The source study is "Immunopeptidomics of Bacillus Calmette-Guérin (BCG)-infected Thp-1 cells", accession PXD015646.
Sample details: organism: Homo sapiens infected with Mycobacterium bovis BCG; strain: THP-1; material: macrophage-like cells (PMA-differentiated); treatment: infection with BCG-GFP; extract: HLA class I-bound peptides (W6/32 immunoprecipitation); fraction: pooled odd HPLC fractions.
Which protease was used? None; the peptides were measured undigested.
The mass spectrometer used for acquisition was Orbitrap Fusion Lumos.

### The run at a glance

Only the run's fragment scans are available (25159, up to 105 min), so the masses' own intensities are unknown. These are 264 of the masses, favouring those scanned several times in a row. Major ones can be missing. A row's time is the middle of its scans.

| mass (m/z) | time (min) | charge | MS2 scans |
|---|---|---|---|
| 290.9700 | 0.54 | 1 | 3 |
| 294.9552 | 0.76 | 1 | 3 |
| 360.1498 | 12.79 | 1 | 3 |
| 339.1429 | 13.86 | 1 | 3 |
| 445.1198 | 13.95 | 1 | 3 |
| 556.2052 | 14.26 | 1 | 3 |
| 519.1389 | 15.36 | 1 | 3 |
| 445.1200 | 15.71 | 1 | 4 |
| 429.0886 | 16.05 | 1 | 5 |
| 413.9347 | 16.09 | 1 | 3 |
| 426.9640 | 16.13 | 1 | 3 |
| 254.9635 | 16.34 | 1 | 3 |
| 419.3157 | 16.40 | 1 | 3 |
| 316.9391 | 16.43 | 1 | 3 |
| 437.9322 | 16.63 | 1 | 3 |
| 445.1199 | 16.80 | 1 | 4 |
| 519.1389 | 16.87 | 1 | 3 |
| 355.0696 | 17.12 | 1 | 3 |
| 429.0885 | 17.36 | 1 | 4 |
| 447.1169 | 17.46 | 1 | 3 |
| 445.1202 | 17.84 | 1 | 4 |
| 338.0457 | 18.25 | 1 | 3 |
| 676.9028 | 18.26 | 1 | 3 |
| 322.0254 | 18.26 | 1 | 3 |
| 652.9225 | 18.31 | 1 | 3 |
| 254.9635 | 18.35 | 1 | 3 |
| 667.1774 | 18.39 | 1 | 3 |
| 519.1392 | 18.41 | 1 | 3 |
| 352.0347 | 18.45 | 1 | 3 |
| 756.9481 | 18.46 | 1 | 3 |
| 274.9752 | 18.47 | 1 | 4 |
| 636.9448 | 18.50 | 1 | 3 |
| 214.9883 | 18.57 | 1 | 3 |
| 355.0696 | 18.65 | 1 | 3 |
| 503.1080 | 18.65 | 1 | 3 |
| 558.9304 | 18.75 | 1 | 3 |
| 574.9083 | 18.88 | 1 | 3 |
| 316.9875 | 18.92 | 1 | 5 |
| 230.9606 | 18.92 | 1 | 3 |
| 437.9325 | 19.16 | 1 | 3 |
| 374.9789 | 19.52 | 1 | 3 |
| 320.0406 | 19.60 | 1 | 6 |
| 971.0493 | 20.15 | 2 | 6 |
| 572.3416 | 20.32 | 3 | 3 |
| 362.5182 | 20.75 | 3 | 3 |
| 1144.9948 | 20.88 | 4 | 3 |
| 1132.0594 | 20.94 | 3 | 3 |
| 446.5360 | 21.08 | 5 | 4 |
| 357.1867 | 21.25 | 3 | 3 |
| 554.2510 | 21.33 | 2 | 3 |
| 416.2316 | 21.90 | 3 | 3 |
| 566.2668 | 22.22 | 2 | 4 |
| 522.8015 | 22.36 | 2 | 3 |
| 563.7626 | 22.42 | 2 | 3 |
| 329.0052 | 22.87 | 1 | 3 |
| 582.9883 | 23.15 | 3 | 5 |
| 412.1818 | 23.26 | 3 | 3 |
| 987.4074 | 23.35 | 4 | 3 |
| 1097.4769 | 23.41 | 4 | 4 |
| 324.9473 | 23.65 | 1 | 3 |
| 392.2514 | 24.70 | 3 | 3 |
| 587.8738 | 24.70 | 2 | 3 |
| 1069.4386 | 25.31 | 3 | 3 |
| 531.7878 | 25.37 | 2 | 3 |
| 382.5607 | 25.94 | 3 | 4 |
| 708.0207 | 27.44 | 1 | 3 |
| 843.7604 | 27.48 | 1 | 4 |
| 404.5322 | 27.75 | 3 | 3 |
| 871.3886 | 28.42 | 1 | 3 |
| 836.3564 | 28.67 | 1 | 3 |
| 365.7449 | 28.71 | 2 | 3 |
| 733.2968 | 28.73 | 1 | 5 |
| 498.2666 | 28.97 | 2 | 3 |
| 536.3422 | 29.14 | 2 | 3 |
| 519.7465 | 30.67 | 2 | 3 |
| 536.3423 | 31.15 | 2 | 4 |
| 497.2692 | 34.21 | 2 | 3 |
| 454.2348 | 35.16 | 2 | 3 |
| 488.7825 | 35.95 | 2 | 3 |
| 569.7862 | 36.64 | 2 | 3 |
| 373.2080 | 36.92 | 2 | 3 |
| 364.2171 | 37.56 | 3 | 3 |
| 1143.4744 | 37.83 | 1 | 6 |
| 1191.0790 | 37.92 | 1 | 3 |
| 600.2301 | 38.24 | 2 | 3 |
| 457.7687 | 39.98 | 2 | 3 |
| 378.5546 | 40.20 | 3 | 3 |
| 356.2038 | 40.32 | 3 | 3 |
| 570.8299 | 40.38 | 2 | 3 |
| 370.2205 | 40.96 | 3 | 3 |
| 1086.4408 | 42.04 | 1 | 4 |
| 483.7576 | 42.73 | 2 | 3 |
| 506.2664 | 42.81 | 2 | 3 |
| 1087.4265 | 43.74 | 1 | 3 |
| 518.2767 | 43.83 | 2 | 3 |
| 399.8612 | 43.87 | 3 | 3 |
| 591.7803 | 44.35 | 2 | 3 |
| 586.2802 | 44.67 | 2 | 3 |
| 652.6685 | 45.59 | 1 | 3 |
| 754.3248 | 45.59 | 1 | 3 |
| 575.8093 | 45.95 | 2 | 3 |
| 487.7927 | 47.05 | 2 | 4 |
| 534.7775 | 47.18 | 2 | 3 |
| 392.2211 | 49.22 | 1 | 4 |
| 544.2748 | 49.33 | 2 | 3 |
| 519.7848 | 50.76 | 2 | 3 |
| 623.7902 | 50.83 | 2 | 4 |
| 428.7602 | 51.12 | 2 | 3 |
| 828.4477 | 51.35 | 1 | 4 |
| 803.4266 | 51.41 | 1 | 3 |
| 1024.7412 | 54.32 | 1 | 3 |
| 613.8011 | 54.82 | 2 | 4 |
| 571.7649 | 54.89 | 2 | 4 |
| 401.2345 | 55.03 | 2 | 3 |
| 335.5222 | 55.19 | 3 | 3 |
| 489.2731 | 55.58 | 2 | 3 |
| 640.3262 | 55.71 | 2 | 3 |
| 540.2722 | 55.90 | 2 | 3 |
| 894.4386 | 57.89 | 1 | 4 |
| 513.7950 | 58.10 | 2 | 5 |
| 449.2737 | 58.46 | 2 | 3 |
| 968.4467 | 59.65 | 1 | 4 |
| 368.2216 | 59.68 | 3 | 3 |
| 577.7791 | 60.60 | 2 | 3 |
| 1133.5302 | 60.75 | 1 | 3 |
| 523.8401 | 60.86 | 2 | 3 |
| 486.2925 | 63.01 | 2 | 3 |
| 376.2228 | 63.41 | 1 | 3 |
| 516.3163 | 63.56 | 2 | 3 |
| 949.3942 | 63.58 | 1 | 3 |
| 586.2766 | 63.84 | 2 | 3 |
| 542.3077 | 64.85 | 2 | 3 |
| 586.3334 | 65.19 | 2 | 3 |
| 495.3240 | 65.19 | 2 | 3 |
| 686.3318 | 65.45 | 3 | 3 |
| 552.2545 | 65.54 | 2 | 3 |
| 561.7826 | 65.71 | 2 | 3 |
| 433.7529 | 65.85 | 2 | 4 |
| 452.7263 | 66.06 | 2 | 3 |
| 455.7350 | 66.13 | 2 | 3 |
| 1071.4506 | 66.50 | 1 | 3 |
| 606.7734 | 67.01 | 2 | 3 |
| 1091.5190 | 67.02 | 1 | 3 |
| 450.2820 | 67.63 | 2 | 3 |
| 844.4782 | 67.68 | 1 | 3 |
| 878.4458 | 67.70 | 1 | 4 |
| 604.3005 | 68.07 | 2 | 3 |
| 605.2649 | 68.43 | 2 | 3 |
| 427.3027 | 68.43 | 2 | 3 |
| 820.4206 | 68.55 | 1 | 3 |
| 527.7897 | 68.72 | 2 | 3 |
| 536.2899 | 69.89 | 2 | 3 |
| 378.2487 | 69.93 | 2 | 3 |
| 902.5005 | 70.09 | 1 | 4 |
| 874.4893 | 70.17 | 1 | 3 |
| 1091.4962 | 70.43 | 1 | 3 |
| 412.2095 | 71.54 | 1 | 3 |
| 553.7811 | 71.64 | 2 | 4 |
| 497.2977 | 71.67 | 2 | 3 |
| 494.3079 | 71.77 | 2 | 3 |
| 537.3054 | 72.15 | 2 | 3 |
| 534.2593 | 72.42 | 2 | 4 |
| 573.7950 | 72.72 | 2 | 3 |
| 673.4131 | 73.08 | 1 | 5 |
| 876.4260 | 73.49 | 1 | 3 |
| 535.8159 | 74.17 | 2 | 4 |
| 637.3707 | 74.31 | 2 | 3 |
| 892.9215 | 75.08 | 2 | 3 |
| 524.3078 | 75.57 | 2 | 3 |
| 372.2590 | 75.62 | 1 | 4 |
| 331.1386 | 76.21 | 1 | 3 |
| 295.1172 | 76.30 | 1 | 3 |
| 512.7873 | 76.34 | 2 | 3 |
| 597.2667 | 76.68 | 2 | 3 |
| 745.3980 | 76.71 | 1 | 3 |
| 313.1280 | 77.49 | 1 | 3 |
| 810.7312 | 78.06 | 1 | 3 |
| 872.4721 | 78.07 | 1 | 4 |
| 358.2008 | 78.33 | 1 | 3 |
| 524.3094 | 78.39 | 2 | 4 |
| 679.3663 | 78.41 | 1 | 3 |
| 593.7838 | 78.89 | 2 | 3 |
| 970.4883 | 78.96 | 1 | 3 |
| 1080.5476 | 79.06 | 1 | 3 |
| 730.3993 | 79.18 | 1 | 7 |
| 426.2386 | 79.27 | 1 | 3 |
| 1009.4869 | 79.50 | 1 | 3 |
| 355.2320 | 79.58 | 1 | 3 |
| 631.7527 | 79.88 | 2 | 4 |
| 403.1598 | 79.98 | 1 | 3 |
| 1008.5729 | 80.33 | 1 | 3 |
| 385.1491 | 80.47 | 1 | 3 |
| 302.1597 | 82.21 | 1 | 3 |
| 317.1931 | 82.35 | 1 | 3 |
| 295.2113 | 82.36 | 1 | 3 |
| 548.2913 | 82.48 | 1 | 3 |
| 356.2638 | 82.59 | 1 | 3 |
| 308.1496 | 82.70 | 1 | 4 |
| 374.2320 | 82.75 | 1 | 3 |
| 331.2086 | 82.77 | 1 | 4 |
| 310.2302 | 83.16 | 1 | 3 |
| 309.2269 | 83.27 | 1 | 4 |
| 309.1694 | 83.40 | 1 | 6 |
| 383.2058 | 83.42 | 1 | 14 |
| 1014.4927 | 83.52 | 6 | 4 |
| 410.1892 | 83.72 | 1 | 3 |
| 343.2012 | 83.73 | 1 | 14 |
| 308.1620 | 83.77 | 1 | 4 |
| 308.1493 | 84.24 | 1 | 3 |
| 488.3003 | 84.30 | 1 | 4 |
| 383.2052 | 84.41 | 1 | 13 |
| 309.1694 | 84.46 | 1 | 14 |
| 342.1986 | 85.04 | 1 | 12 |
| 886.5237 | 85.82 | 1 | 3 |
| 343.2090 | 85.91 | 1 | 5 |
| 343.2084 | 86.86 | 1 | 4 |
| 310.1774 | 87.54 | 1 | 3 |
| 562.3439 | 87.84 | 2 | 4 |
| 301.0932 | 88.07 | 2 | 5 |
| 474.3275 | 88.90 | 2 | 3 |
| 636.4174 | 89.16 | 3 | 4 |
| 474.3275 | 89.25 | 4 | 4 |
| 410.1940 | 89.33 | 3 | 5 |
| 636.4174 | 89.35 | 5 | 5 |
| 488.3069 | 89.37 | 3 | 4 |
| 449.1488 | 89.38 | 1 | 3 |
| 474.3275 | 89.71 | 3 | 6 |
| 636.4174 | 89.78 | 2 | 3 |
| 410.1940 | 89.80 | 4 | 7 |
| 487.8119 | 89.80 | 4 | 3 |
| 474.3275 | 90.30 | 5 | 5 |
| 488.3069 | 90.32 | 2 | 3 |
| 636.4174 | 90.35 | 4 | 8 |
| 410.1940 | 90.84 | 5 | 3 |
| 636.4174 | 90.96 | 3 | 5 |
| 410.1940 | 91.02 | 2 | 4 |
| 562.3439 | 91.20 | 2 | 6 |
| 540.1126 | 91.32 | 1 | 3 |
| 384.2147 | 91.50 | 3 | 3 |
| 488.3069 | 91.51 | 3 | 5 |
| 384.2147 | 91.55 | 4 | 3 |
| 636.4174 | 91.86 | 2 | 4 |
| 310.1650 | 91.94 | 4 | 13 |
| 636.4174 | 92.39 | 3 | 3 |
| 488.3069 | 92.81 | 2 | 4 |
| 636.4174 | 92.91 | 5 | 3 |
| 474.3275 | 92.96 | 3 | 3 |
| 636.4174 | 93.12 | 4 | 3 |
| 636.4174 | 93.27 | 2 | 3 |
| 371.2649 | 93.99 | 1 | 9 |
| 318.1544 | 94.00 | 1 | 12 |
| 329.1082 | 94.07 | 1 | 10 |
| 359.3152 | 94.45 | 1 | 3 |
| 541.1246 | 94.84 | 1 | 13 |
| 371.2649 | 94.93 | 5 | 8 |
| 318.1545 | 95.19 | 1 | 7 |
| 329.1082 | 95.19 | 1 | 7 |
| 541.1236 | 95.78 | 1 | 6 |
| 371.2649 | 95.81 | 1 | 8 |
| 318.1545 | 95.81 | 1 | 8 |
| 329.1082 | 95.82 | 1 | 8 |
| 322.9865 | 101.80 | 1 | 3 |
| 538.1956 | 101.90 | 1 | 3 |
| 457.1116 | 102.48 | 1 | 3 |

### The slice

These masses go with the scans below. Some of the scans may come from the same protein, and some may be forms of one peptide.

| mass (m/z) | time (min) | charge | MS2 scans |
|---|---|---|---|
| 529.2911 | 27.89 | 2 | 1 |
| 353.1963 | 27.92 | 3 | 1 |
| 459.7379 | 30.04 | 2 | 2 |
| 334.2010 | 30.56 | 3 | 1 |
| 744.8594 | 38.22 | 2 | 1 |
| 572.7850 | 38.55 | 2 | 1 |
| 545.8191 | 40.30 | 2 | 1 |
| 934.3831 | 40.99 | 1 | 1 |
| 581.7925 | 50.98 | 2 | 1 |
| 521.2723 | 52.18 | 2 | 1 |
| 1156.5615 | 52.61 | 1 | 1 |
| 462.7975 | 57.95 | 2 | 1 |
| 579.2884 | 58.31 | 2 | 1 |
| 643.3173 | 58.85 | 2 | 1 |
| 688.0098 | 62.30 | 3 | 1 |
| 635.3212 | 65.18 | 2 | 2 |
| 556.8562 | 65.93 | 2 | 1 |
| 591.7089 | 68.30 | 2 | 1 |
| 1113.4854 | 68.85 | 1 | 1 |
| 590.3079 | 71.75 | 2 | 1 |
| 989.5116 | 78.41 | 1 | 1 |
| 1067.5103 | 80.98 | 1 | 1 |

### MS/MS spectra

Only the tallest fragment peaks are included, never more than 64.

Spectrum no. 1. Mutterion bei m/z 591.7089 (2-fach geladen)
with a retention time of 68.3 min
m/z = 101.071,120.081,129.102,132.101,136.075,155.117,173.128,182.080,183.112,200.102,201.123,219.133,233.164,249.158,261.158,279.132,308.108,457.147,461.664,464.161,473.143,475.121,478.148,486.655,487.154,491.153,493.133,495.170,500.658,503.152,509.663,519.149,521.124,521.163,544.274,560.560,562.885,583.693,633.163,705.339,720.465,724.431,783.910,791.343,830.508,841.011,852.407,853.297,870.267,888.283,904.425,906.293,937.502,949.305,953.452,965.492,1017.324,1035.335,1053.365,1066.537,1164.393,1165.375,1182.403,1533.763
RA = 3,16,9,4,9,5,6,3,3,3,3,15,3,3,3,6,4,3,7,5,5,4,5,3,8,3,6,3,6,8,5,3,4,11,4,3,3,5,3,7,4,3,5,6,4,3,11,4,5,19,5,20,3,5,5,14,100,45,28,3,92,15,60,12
Putative peptide: none found

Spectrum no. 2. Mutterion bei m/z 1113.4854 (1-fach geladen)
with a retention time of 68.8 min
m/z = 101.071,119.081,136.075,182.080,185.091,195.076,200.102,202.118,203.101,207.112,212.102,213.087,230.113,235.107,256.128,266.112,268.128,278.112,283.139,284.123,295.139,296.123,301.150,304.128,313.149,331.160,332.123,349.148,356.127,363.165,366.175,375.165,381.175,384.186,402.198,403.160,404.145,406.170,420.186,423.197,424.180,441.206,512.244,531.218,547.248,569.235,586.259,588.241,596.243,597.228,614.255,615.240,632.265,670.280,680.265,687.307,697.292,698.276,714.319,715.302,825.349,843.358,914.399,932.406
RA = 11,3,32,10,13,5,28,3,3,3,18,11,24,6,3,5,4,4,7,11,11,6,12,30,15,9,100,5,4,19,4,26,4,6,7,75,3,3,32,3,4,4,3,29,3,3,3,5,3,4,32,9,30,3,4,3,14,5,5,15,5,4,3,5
Putative peptide: [-17.0265]-QGYAQTTQAY [almost certain, 99%]
Assigned peaks:
- 101.071: Imm-Q
- 136.075: Imm-Y
- 182.080: y_1
- 185.091: internal TT-H2O
- 200.102: internal AQ
- 202.118: internal QT-CO
- 203.101: internal TT
- 212.102: internal QT-H2O
- 230.113: internal QT
- 235.107: y_2-H2O
- 283.139: internal AQT-H2O
- 301.150: internal AQT
- 304.128: a_3
- 313.149: internal QTT-H2O
- 331.160: internal QTT
- 332.123: b_3
- 363.165: y_3-H2O
- 375.165: a_4
- 381.175: y_3
- 402.198: internal AQTT
- 403.160: b_4
- 420.186: internal GYAQ
- 531.218: b_5
- 614.255: b_6-H2O
- 615.240: b_6-NH3
- 632.265: b_6
- 715.302: b_7-H2O
- 843.358: b_8-H2O
- 914.399: b_9-H2O
- 932.406: b_9

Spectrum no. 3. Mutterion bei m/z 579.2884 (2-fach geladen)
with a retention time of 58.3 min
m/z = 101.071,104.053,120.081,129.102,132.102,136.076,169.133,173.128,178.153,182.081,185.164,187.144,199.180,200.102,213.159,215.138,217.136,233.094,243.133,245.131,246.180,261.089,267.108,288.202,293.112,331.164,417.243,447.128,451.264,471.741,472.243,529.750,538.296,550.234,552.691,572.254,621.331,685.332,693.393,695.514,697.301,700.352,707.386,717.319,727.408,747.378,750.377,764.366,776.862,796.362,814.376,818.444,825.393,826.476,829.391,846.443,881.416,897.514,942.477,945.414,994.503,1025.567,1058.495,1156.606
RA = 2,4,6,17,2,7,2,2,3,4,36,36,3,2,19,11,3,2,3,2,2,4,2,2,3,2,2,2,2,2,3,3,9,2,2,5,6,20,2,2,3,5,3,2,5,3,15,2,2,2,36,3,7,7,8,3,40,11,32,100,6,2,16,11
Putative peptide: VLMEM[+15.9949]SYRL [almost certain, 99%]
Assigned peaks:
- 104.053: Imm-M
- 132.102: y_1
- 136.076: Imm-Y
- 185.164: a_2
- 213.159: b_2
- 217.136: internal LM-CO
- 233.094: internal ME-CO
- 245.131: internal LM
- 261.089: internal ME
- 288.202: y_2
- 451.264: y_3
- 529.750: y_8 2+
- 538.296: y_4
- 621.331: y_5-CH4SO
- 685.332: y_5
- 750.377: y_6-CH4SO
- 796.362: y_6-H2O
- 814.376: y_6
- 881.416: y_7-CH4SO
- 945.414: y_7
- 994.503: y_8-CH4SO
- 1058.495: y_8

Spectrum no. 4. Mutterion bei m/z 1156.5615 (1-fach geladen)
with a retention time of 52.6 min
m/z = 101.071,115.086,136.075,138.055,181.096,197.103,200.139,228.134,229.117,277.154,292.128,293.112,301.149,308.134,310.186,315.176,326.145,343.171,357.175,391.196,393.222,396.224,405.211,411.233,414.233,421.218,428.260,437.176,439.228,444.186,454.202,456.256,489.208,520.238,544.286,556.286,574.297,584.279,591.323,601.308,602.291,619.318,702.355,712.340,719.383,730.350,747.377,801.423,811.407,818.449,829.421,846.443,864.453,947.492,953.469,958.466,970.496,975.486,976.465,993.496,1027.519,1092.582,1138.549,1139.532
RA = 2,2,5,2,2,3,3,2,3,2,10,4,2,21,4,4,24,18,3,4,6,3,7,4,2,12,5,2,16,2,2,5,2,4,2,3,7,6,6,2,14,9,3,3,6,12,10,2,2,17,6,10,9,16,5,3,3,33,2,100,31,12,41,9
Putative peptide: EGRLYQVEY [almost certain, 99%]
Assigned peaks:
- 101.071: Imm-Q
- 136.075: Imm-Y
- 200.139: internal QV-CO
- 228.134: internal QV
- 229.117: internal VE
- 277.154: internal LY
- 292.128: internal YQ
- 293.112: y_2-H2O
- 315.176: a_3
- 343.171: b_3
- 357.175: internal QVE
- 391.196: internal YQV
- 405.211: internal LYQ
- 428.260: a_4
- 439.228: b_4-NH3
- 456.256: b_4
- 520.238: y_4-H2O
- 591.323: a_5
- 601.308: b_5-H2O
- 602.291: b_5-NH3
- 619.318: b_5
- 719.383: a_6
- 730.350: b_6-NH3
- 747.377: b_6
- 818.449: a_7
- 829.421: b_7-NH3
- 846.443: b_7
- 947.492: a_8
- 953.469: y_7-NH3
- 958.466: b_8-NH3
- 970.496: y_7
- 975.486: b_8
- 1027.519: y_8
- 1138.549: precursor-H2O
- 1139.532: precursor-NH3

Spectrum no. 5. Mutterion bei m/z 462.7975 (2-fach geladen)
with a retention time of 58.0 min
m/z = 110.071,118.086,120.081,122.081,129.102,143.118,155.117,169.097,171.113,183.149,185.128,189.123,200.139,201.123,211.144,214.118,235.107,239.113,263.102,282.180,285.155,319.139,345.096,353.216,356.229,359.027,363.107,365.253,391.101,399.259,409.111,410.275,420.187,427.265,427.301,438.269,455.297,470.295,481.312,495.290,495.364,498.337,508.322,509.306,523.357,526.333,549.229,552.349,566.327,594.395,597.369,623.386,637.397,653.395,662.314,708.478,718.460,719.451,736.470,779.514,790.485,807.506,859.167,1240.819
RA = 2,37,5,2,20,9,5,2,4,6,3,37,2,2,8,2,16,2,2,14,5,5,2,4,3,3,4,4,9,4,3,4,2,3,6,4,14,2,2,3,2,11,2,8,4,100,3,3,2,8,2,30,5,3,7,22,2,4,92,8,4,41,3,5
Putative peptide: KLNVAPLAV [almost certain, 99%]
Assigned peaks:
- 118.086: y_1
- 169.097: internal AP
- 171.113: y_2-H2O
- 183.149: internal PL-CO
- 185.128: internal LA
- 189.123: y_2
- 211.144: internal PL
- 214.118: internal NV
- 282.180: internal APL
- 285.155: internal NVA
- 353.216: internal APLA
- 356.229: b_3
- 399.259: y_4
- 427.301: a_4
- 438.269: b_4-NH3
- 455.297: b_4
- 470.295: y_5
- 498.337: a_5
- 508.322: b_5-H2O
- 509.306: b_5-NH3
- 526.333: b_5
- 623.386: b_6
- 708.478: a_7
- 718.460: b_7-H2O
- 736.470: b_7
- 779.514: a_8
- 790.485: b_8-NH3
- 807.506: b_8

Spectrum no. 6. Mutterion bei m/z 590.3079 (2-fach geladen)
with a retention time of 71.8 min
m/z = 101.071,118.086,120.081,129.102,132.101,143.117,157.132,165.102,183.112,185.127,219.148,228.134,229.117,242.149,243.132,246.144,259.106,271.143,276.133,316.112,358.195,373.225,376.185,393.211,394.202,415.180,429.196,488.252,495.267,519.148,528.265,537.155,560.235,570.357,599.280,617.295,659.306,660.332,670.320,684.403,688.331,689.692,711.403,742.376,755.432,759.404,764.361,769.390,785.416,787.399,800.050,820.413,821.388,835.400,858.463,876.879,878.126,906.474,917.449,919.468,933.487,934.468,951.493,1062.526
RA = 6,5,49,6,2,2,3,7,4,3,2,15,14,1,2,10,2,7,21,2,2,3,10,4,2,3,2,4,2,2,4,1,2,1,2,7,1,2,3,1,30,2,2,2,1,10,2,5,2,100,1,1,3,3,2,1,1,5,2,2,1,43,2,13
Putative peptide: KMLDEAVFQV [almost certain, 99%]
Assigned peaks:
- 101.071: Imm-Q
- 118.086: y_1
- 120.081: Imm-F
- 228.134: y_2-H2O
- 229.117: y_2-NH3
- 246.144: y_2
- 276.133: internal FQ
- 316.112: internal DEA
- 373.225: b_3
- 376.185: y_3-NH3
- 393.211: y_3
- 394.202: b_7 2+
- 415.180: internal DEAV
- 429.196: internal LDEA
- 488.252: b_4
- 599.280: b_5-H2O
- 617.295: b_5
- 660.332: a_6
- 670.320: b_6-H2O
- 688.331: b_6
- 759.404: a_7
- 769.390: b_7-H2O
- 787.399: b_7
- 906.474: a_8
- 917.449: b_8-NH3
- 934.468: b_8
- 1062.526: b_9

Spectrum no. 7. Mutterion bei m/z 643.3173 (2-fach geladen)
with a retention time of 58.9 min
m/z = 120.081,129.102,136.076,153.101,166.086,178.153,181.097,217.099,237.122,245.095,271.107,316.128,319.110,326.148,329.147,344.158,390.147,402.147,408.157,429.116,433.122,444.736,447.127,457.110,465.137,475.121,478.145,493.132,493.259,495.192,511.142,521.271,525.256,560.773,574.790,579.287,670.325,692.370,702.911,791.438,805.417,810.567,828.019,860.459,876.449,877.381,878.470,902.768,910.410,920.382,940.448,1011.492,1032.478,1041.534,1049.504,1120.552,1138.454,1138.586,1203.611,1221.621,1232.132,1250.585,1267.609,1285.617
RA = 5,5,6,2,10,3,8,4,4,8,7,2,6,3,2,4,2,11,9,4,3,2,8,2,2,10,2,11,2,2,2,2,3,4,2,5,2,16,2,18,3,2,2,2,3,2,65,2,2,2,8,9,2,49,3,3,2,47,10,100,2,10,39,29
Putative peptide: M[+15.9949]PYSVIRGEAF [almost certain, 99%]
Assigned peaks:
- 120.081: Imm-F
- 136.076: Imm-Y
- 166.086: y_1
- 181.097: b_2-CH4SO
- 217.099: a_2
- 237.122: y_2
- 245.095: b_2
- 344.158: b_3-CH4SO
- 390.147: b_3-H2O
- 408.157: b_3
- 495.192: b_4
- 521.271: y_9 2+
- 525.256: b_9 2+
- 560.773: b_10 2+
- 579.287: y_5
- 692.370: y_6
- 791.438: y_7
- 860.459: y_8-H2O
- 878.470: y_8
- 1032.478: b_9-NH3
- 1041.534: y_9
- 1049.504: b_9
- 1120.552: b_10
- 1138.586: y_10
- 1285.617: precursor

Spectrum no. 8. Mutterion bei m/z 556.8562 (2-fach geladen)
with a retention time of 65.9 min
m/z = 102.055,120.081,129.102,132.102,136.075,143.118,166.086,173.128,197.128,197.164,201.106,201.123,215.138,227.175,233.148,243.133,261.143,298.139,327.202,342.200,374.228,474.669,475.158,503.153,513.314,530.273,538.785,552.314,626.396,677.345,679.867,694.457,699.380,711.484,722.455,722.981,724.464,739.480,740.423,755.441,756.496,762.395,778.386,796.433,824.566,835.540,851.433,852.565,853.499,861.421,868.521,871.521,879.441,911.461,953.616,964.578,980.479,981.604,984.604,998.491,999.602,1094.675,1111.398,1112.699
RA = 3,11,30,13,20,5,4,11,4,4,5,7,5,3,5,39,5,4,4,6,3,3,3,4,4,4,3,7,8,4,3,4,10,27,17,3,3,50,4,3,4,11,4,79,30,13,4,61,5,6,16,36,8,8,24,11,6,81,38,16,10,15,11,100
Putative peptide: KIDRLILEL [about even, 60%] / KLDRLLLEL [less likely, 35%]
I/L variants: identical fragment masses.
Assigned peaks for the leading candidate:
- 102.055: Imm-E
- 132.102: y_1
- 227.175: internal LI
- 243.133: y_2-H2O
- 261.143: y_2
- 374.228: y_3
- 513.314: b_4
- 626.396: b_5
- 711.484: a_6
- 722.455: b_6-NH3
- 739.480: b_6
- 756.496: y_6
- 824.566: a_7
- 835.540: b_7-NH3
- 852.565: b_7
- 871.521: y_7
- 953.616: a_8
- 964.578: b_8-NH3
- 981.604: b_8
- 984.604: y_8
- 1112.699: precursor

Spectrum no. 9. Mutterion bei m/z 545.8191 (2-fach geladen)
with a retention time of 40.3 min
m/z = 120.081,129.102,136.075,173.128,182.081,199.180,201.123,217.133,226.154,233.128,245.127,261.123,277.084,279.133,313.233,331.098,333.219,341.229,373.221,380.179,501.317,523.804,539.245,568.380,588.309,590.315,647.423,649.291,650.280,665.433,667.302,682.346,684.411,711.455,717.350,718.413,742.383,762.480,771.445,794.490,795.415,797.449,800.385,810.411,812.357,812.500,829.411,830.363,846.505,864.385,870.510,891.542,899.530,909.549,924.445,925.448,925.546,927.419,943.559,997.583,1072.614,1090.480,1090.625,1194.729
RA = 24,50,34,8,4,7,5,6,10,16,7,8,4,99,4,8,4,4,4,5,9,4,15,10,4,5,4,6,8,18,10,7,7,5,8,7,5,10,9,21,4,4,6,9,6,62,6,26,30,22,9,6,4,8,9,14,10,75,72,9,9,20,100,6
Putative peptide: FPKKPLTPY [almost certain, 99%]
Assigned peaks:
- 120.081: Imm-F
- 136.075: Imm-Y
- 182.081: y_1
- 217.133: a_2
- 226.154: internal PK
- 245.127: b_2
- 261.123: y_2-H2O
- 279.133: y_2
- 373.221: b_3
- 380.179: y_3
- 501.317: b_4
- 590.315: y_5
- 665.433: internal PKKPLT
- 711.455: b_6
- 718.413: y_6
- 794.490: b_7-H2O
- 812.500: b_7
- 846.505: y_7
- 891.542: b_8-H2O
- 909.549: b_8
- 925.546: y_8-H2O
- 943.559: y_8
- 1090.625: precursor

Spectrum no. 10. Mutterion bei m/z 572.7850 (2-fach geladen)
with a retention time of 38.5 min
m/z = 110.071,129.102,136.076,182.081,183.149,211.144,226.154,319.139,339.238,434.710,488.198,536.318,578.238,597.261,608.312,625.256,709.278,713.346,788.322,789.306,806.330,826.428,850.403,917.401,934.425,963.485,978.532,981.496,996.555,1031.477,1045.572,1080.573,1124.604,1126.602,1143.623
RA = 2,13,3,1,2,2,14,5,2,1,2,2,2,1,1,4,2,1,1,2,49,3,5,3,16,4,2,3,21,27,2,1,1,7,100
Putative peptide: IPKPMMQHY [almost certain, 99%]
Assigned peaks:
- 110.071: Imm-H
- 136.076: Imm-Y
- 182.081: y_1
- 183.149: a_2
- 211.144: b_2
- 226.154: internal PK
- 319.139: y_2
- 339.238: b_3
- 488.198: internal PMMQ
- 578.238: y_4
- 625.256: internal PMMQH
- 709.278: y_5
- 713.346: internal PKPMMQ
- 789.306: y_6-NH3
- 806.330: y_6
- 826.428: b_7
- 917.401: y_7-NH3
- 934.425: y_7
- 963.485: b_8
- 1031.477: y_8

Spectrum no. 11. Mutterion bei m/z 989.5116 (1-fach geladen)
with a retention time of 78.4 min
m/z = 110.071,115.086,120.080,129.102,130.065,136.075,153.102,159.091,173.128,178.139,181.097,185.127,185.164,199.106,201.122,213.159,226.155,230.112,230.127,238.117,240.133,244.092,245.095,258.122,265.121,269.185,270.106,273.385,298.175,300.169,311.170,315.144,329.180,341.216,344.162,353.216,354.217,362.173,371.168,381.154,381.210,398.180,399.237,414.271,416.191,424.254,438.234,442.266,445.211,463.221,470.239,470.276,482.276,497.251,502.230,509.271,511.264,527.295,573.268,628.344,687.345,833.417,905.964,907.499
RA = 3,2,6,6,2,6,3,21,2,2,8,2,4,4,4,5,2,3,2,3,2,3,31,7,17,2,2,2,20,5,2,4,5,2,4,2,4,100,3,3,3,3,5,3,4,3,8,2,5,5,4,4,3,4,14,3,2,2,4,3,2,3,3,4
Putative peptide: VLWAGTPM[+15.9949]V [almost certain, 99%]
Assigned peaks:
- 159.091: Imm-W
- 181.097: internal TP-H2O
- 185.164: a_2
- 199.106: internal TP
- 201.122: y_2-CH4SO
- 213.159: b_2
- 230.112: internal AGT
- 230.127: internal WA-CO
- 245.095: internal PM[+15.9949]
- 258.122: internal WA
- 265.121: y_2
- 298.175: y_3-CH4SO
- 300.169: internal LW
- 315.144: internal WAG
- 344.162: y_3-H2O
- 362.173: y_3
- 399.237: b_3
- 416.191: internal WAGT
- 445.211: y_4-H2O
- 463.221: y_4
- 470.276: b_4
- 502.230: y_5-H2O
- 527.295: b_5
- 573.268: y_6-H2O
- 628.344: b_6

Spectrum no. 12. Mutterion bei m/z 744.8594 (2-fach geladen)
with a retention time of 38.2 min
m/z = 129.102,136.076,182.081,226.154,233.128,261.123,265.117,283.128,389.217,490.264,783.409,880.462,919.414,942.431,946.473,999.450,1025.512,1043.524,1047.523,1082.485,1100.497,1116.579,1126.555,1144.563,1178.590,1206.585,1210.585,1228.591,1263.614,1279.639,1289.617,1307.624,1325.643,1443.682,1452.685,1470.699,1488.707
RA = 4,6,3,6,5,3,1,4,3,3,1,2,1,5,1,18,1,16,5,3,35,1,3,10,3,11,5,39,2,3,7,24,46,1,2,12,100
Putative peptide: YPKTGPRAGDYTY [almost certain, 99%]
Assigned peaks:
- 136.076: Imm-Y
- 182.081: y_1
- 226.154: internal PK
- 233.128: a_2
- 261.123: b_2
- 265.117: y_2-H2O
- 283.128: y_2
- 389.217: b_3
- 490.264: b_4
- 783.409: b_7-NH3
- 942.431: y_8
- 999.450: y_9
- 1025.512: b_10-H2O
- 1043.524: b_10
- 1082.485: y_10-H2O
- 1100.497: y_10
- 1178.590: a_11
- 1206.585: b_11
- 1210.585: y_11-H2O
- 1228.591: y_11
- 1279.639: a_12
- 1289.617: b_12-H2O
- 1307.624: b_12
- 1325.643: y_12
- 1488.707: precursor

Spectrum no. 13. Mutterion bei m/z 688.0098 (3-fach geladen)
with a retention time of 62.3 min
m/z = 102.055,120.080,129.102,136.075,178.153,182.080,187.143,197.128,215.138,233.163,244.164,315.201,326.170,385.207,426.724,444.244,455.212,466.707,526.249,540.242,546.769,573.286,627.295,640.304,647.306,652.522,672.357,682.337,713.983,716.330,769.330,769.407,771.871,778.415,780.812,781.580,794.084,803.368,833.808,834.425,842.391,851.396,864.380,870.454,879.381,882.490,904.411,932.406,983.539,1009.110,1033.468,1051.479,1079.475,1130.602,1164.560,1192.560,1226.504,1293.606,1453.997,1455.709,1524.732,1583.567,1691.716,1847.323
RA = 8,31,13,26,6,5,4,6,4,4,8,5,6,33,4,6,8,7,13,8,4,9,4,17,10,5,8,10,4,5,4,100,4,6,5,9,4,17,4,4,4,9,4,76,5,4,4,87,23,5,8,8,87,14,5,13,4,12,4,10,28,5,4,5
Putative peptide: GPRAEEYEFLTPVEEAPK [almost certain, 99%]
Assigned peaks:
- 102.055: Imm-E
- 120.080: Imm-F
- 129.102: y_1-H2O
- 136.075: Imm-Y
- 187.143: internal LT-CO
- 197.128: internal PV
- 215.138: internal LT
- 244.164: y_2
- 315.201: y_3
- 326.170: internal PVE
- 385.207: y_7 2+
- 426.724: y_8-H2O 2+
- 444.244: y_4
- 455.212: internal PVEE
- 466.707: b_8 2+
- 526.249: internal PVEEA
- 540.242: b_9 2+
- 573.286: y_5
- 640.304: b_6
- 647.306: b_11 2+
- 672.357: y_6
- 682.337: precursor-NH3 3+
- 769.407: y_7
- 803.368: b_7
- 870.454: y_8
- 904.411: a_8
- 932.406: b_8
- 983.539: y_9
- 1051.479: a_9
- 1079.475: b_9
- 1130.602: y_10
- 1164.560: a_10
- 1192.560: b_10
- 1293.606: b_11

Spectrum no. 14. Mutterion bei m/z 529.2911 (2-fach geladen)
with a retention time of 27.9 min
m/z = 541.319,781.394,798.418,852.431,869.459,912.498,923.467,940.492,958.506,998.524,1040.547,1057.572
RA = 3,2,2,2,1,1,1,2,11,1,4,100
Putative peptide: RLRDQEAAV [highly likely, 90%]
Assigned peaks:
- 541.319: b_4
- 781.394: b_6-NH3
- 798.418: b_6
- 852.431: b_7-NH3
- 869.459: b_7
- 912.498: a_8
- 923.467: b_8-NH3
- 940.492: b_8
- 1057.572: precursor

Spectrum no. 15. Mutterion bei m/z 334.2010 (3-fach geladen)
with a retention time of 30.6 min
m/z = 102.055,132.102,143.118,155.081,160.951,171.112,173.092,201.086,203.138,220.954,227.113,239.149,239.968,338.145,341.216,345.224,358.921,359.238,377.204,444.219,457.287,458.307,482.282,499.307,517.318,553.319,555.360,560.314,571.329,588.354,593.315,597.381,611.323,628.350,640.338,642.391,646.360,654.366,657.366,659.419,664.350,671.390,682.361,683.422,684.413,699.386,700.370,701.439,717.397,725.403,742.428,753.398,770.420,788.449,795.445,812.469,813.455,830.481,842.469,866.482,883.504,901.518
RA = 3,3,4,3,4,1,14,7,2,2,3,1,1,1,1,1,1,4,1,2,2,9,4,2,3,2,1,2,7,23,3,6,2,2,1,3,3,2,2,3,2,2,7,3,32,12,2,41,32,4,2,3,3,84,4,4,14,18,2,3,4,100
Putative peptide: VAAVVMGAAIV [almost certain, 98%]
Assigned peaks:
- 143.118: a_2
- 171.112: b_2
- 341.216: b_4
- 553.319: b_6-H2O
- 571.329: b_6
- 628.350: b_7
- 671.390: a_8
- 699.386: b_8
- 742.428: a_9
- 770.420: b_9
- 830.481: y_9
- 883.504: b_10
- 901.518: y_10

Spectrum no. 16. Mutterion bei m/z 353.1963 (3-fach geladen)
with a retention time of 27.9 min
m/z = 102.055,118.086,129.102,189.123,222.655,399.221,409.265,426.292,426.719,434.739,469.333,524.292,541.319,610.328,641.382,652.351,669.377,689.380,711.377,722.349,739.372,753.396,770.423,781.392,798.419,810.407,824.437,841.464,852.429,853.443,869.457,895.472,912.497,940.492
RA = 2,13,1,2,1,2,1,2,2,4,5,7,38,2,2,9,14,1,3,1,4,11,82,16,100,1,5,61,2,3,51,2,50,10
Same neutral mass as scan 14, at another charge and at about the same time. Recurring here: scan 14's b_4, b_6, b_7 and b_8.
Putative peptide: RLRDQEAAV [almost certain, 99%]
Assigned peaks:
- 102.055: Imm-E
- 118.086: y_1
- 189.123: y_2
- 409.265: b_3-NH3
- 426.292: b_3
- 426.719: b_7-NH3 2+
- 524.292: b_4-NH3
- 541.319: b_4
- 641.382: a_5
- 652.351: b_5-NH3
- 669.377: b_5
- 770.423: a_6
- 781.392: b_6-NH3
- 798.419: b_6
- 841.464: a_7
- 852.429: b_7-NH3
- 869.457: b_7
- 912.497: a_8
- 940.492: b_8

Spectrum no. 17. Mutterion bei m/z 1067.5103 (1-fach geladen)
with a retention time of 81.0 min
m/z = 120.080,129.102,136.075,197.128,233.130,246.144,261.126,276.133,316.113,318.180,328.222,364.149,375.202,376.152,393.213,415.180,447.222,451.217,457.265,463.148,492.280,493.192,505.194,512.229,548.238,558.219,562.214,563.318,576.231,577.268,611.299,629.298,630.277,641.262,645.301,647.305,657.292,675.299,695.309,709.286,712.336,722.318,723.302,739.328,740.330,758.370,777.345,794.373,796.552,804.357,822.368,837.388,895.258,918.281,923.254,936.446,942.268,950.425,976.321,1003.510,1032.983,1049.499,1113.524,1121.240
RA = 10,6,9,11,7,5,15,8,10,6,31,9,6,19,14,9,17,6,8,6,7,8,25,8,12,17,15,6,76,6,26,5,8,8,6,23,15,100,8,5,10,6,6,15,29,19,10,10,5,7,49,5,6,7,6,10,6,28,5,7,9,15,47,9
Compared with scan 6, the neutral mass is about 112.10 Da lighter. Recurring here: that scan's y_2 and y_3. Shifted by that mass: scan 6's b_3 to 261.126 (b_2 here), b_4 to 376.152 (b_3 here), b_5 to 505.194 (b_4 here), b_6 to 576.231 (b_5 here), b_7 to 675.299 (b_6 here).
Putative peptide: M[+15.9949]LDEAVFQV [almost certain, 99%]
Assigned peaks:
- 120.080: Imm-F
- 197.128: b_2-CH4SO
- 233.130: a_2
- 246.144: y_2
- 261.126: b_2
- 276.133: internal FQ
- 316.113: internal DEA
- 318.180: internal AVF
- 375.202: y_3-H2O
- 376.152: b_3
- 393.213: y_3
- 415.180: internal DEAV
- 447.222: internal EAVF
- 492.280: y_4
- 505.194: b_4
- 512.229: b_5-CH4SO
- 548.238: a_5
- 558.219: b_5-H2O
- 563.318: y_5
- 576.231: b_5
- 611.299: b_6-CH4SO
- 647.305: a_6
- 657.292: b_6-H2O
- 675.299: b_6
- 758.370: b_7-CH4SO
- 794.373: a_7
- 804.357: b_7-H2O
- 822.368: b_7
- 950.425: b_8
- 1003.510: precursor-CH4SO
- 1049.499: precursor-H2O

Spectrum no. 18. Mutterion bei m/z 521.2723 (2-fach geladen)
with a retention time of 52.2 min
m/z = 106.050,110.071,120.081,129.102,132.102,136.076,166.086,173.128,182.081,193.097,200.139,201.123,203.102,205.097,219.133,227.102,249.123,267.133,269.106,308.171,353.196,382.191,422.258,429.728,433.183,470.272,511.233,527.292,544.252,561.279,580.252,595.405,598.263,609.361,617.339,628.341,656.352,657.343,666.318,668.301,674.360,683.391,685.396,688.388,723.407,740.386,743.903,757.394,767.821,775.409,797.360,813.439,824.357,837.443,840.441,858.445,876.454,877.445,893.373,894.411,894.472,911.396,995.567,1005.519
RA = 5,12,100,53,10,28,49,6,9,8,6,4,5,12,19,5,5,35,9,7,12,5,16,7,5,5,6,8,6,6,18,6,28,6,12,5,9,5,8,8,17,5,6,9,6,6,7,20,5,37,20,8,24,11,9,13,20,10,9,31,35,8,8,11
Putative peptide: FGNNKLTTF [almost certain, 99%]
Assigned peaks:
- 120.081: Imm-F
- 166.086: y_1
- 203.102: internal TT
- 205.097: b_2
- 249.123: y_2-H2O
- 267.133: y_2
- 353.196: y_6-H2O 2+
- 429.728: b_8-H2O 2+
- 433.183: b_4
- 470.272: internal NNKL
- 544.252: b_5-NH3
- 561.279: b_5
- 609.361: y_5
- 656.352: b_6-H2O
- 657.343: b_6-NH3
- 674.360: b_6
- 723.407: y_6
- 757.394: b_7-H2O
- 775.409: b_7
- 837.443: y_7
- 858.445: b_8-H2O
- 876.454: b_8
- 877.445: y_8-NH3
- 894.472: y_8

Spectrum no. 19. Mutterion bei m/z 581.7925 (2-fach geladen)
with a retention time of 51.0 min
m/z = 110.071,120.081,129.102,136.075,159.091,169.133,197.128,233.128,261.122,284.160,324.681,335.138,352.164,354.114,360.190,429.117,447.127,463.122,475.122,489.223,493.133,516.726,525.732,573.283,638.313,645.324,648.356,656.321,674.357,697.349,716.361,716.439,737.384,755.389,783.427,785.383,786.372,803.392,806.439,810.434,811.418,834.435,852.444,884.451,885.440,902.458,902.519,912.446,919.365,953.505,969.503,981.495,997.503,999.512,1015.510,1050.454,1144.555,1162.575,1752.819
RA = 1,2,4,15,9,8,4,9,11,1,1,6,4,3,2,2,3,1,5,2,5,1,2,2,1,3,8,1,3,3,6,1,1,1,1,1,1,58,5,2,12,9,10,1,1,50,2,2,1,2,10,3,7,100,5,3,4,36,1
Putative peptide: YPVSARHWF [almost certain, 99%]
Assigned peaks:
- 110.071: Imm-H
- 120.081: Imm-F
- 136.075: Imm-Y
- 159.091: Imm-W
- 169.133: internal PV-CO
- 197.128: internal PV
- 233.128: a_2
- 261.122: b_2
- 284.160: internal PVS
- 352.164: y_2
- 360.190: b_3
- 489.223: y_3
- 573.283: precursor-NH3 2+
- 645.324: y_4
- 648.356: internal PVSARH
- 674.357: b_6
- 716.361: y_5
- 783.427: a_7
- 785.383: y_6-H2O
- 786.372: y_6-NH3
- 803.392: y_6
- 811.418: b_7
- 884.451: y_7-H2O
- 885.440: y_7-NH3
- 902.458: y_7
- 969.503: a_8
- 981.495: y_8-H2O
- 997.503: b_8
- 999.512: y_8
- 1162.575: precursor

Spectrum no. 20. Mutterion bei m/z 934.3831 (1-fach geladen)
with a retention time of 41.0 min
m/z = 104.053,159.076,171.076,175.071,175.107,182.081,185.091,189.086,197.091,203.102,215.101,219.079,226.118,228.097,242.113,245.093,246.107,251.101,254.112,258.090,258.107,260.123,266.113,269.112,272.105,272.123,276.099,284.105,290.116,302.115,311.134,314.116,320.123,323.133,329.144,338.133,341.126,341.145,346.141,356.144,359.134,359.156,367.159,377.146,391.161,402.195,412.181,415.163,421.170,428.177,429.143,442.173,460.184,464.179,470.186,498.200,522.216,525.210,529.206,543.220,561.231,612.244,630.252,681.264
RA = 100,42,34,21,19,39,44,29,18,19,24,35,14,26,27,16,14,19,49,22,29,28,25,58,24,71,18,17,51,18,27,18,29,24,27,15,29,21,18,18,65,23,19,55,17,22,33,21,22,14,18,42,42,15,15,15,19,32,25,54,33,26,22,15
Putative peptide: TGMSTTSSY [almost certain, 99%]
Assigned peaks:
- 104.053: Imm-M
- 159.076: b_2
- 182.081: y_1
- 251.101: y_2-H2O
- 258.090: internal GMS-H2O
- 269.112: y_2
- 276.099: internal GMS
- 290.116: b_3
- 338.133: y_3-H2O
- 356.144: y_3
- 359.134: b_4-H2O
- 377.146: b_4
- 460.184: b_5-H2O
- 561.231: b_6-H2O

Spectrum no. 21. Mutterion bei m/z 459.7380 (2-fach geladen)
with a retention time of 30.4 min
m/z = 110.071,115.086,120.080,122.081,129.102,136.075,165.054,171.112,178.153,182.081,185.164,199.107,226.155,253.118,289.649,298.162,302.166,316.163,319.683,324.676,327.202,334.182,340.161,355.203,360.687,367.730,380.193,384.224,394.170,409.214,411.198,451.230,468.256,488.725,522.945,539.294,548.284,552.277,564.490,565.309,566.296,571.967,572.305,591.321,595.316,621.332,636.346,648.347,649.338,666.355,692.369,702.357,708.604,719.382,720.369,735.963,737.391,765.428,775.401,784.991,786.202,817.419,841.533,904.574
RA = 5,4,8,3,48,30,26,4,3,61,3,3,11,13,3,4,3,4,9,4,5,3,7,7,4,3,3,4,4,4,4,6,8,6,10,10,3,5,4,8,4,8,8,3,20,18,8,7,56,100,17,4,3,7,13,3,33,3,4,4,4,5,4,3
Putative peptide: TPKGPNAAY [almost certain, 99%]
Assigned peaks:
- 136.075: Imm-Y
- 171.112: a_2
- 182.081: y_1
- 199.107: b_2
- 226.155: internal PK
- 253.118: y_2
- 289.649: b_6-NH3 2+
- 298.162: b_6 2+
- 324.676: b_7-H2O 2+
- 327.202: b_3
- 340.161: internal GPNA
- 360.687: y_7 2+
- 384.224: b_4
- 409.214: y_8 2+
- 565.309: internal PKGPNA
- 595.316: b_6
- 648.347: b_7-H2O
- 666.355: b_7
- 719.382: b_8-H2O
- 720.369: y_7
- 737.391: b_8
- 817.419: y_8

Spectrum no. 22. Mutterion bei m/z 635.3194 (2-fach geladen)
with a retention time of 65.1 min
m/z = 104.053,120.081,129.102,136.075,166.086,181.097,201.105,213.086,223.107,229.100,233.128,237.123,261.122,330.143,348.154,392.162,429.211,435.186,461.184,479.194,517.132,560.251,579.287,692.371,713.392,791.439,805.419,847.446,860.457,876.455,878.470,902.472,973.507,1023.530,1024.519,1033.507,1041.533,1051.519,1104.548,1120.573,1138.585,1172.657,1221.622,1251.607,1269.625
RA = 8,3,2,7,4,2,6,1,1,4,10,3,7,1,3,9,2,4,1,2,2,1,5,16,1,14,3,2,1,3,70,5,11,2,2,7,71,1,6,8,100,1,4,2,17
Against scan 7, this peptide measures about 16.00 Da lighter. The peaks in common include that scan's y_1, y_2, y_5, y_6, y_7, y_8, y_9 and y_10. Moved by the same mass: that scan's b_2 to 229.100, b_3 to 392.162, b_4 to 479.194, b_9 to 1033.507, b_10 to 1104.548.
Putative peptide: MPYSVIRGEAF [almost certain, 99%]
Assigned peaks:
- 104.053: Imm-M
- 120.081: Imm-F
- 136.075: Imm-Y
- 166.086: y_1
- 201.105: a_2
- 229.100: b_2
- 233.128: internal PY-CO
- 237.123: y_2
- 261.122: internal PY
- 348.154: y_3-H2O
- 392.162: b_3
- 461.184: b_4-H2O
- 479.194: b_4
- 560.251: b_5-H2O
- 579.287: y_5
- 692.371: y_6
- 791.439: y_7
- 847.446: b_7
- 860.457: y_8-H2O
- 878.470: y_8
- 1023.530: y_9-H2O
- 1033.507: b_9
- 1041.533: y_9
- 1104.548: b_10
- 1120.573: y_10-H2O
- 1138.585: y_10
- 1269.625: precursor

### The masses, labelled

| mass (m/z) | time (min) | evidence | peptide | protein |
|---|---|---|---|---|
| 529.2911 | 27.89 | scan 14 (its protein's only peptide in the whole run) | RLRDQEAAV | G0S2 (rests on one peptide) |
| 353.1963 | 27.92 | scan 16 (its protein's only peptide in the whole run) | RLRDQEAAV | G0S2 (rests on one peptide) |
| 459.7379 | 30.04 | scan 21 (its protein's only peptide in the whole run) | TPKGPNAAY | MAGED1 (rests on one peptide) |
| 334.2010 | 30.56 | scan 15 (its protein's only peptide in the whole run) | VAAVVMGAAIV | pgsA (rests on one peptide) |
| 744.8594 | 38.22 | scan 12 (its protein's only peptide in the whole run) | YPKTGPRAGDYTY | ZC3H7B (rests on one peptide) |
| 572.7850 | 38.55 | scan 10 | IPKPMMQHY | NAV1 |
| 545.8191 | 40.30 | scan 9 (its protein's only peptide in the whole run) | FPKKPLTPY | UBTF (rests on one peptide) |
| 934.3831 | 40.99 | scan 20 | TGMSTTSSY | CCNK |
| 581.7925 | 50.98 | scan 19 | YPVSARHWF | ATP6AP1 |
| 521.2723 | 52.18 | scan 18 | FGNNKLTTF | NUP98 |
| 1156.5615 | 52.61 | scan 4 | EGRLYQVEY | PSMA4 (or a close relative) |
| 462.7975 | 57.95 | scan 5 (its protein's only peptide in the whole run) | KLNVAPLAV | MZT2B (or a close relative) (rests on one peptide) |
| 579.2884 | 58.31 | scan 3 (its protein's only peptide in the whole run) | VLMEM[+15.9949]SYRL | RFWD3 (rests on one peptide) |
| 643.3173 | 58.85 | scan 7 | M[+15.9949]PYSVIRGEAF | A2M |
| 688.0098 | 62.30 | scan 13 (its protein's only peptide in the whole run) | GPRAEEYEFLTPVEEAPK | ARHGDIA (rests on one peptide) |
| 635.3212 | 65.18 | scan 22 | MPYSVIRGEAF | A2M |
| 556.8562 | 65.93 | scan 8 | KIDRLILEL (I or L uncertain) | EFTUD2 (or a close relative) |
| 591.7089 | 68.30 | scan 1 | unknown | - |
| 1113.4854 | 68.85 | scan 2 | [-17.0265]-QGYAQTTQAY | EWSR1 |
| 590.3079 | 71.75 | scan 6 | KMLDEAVFQV | NAV1 |
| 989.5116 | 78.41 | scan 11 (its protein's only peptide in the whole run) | VLWAGTPM[+15.9949]V | OGT (rests on one peptide) |
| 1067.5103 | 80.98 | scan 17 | M[+15.9949]LDEAVFQV | NAV1 |

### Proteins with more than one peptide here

- Scans 6, 10 and 17: 3 peptides of Neuron navigator 1 (NAV1, Q8NEY1, Homo sapiens). These scans cover residues 1456-1465 and 1536-1544 of its 1877 residues.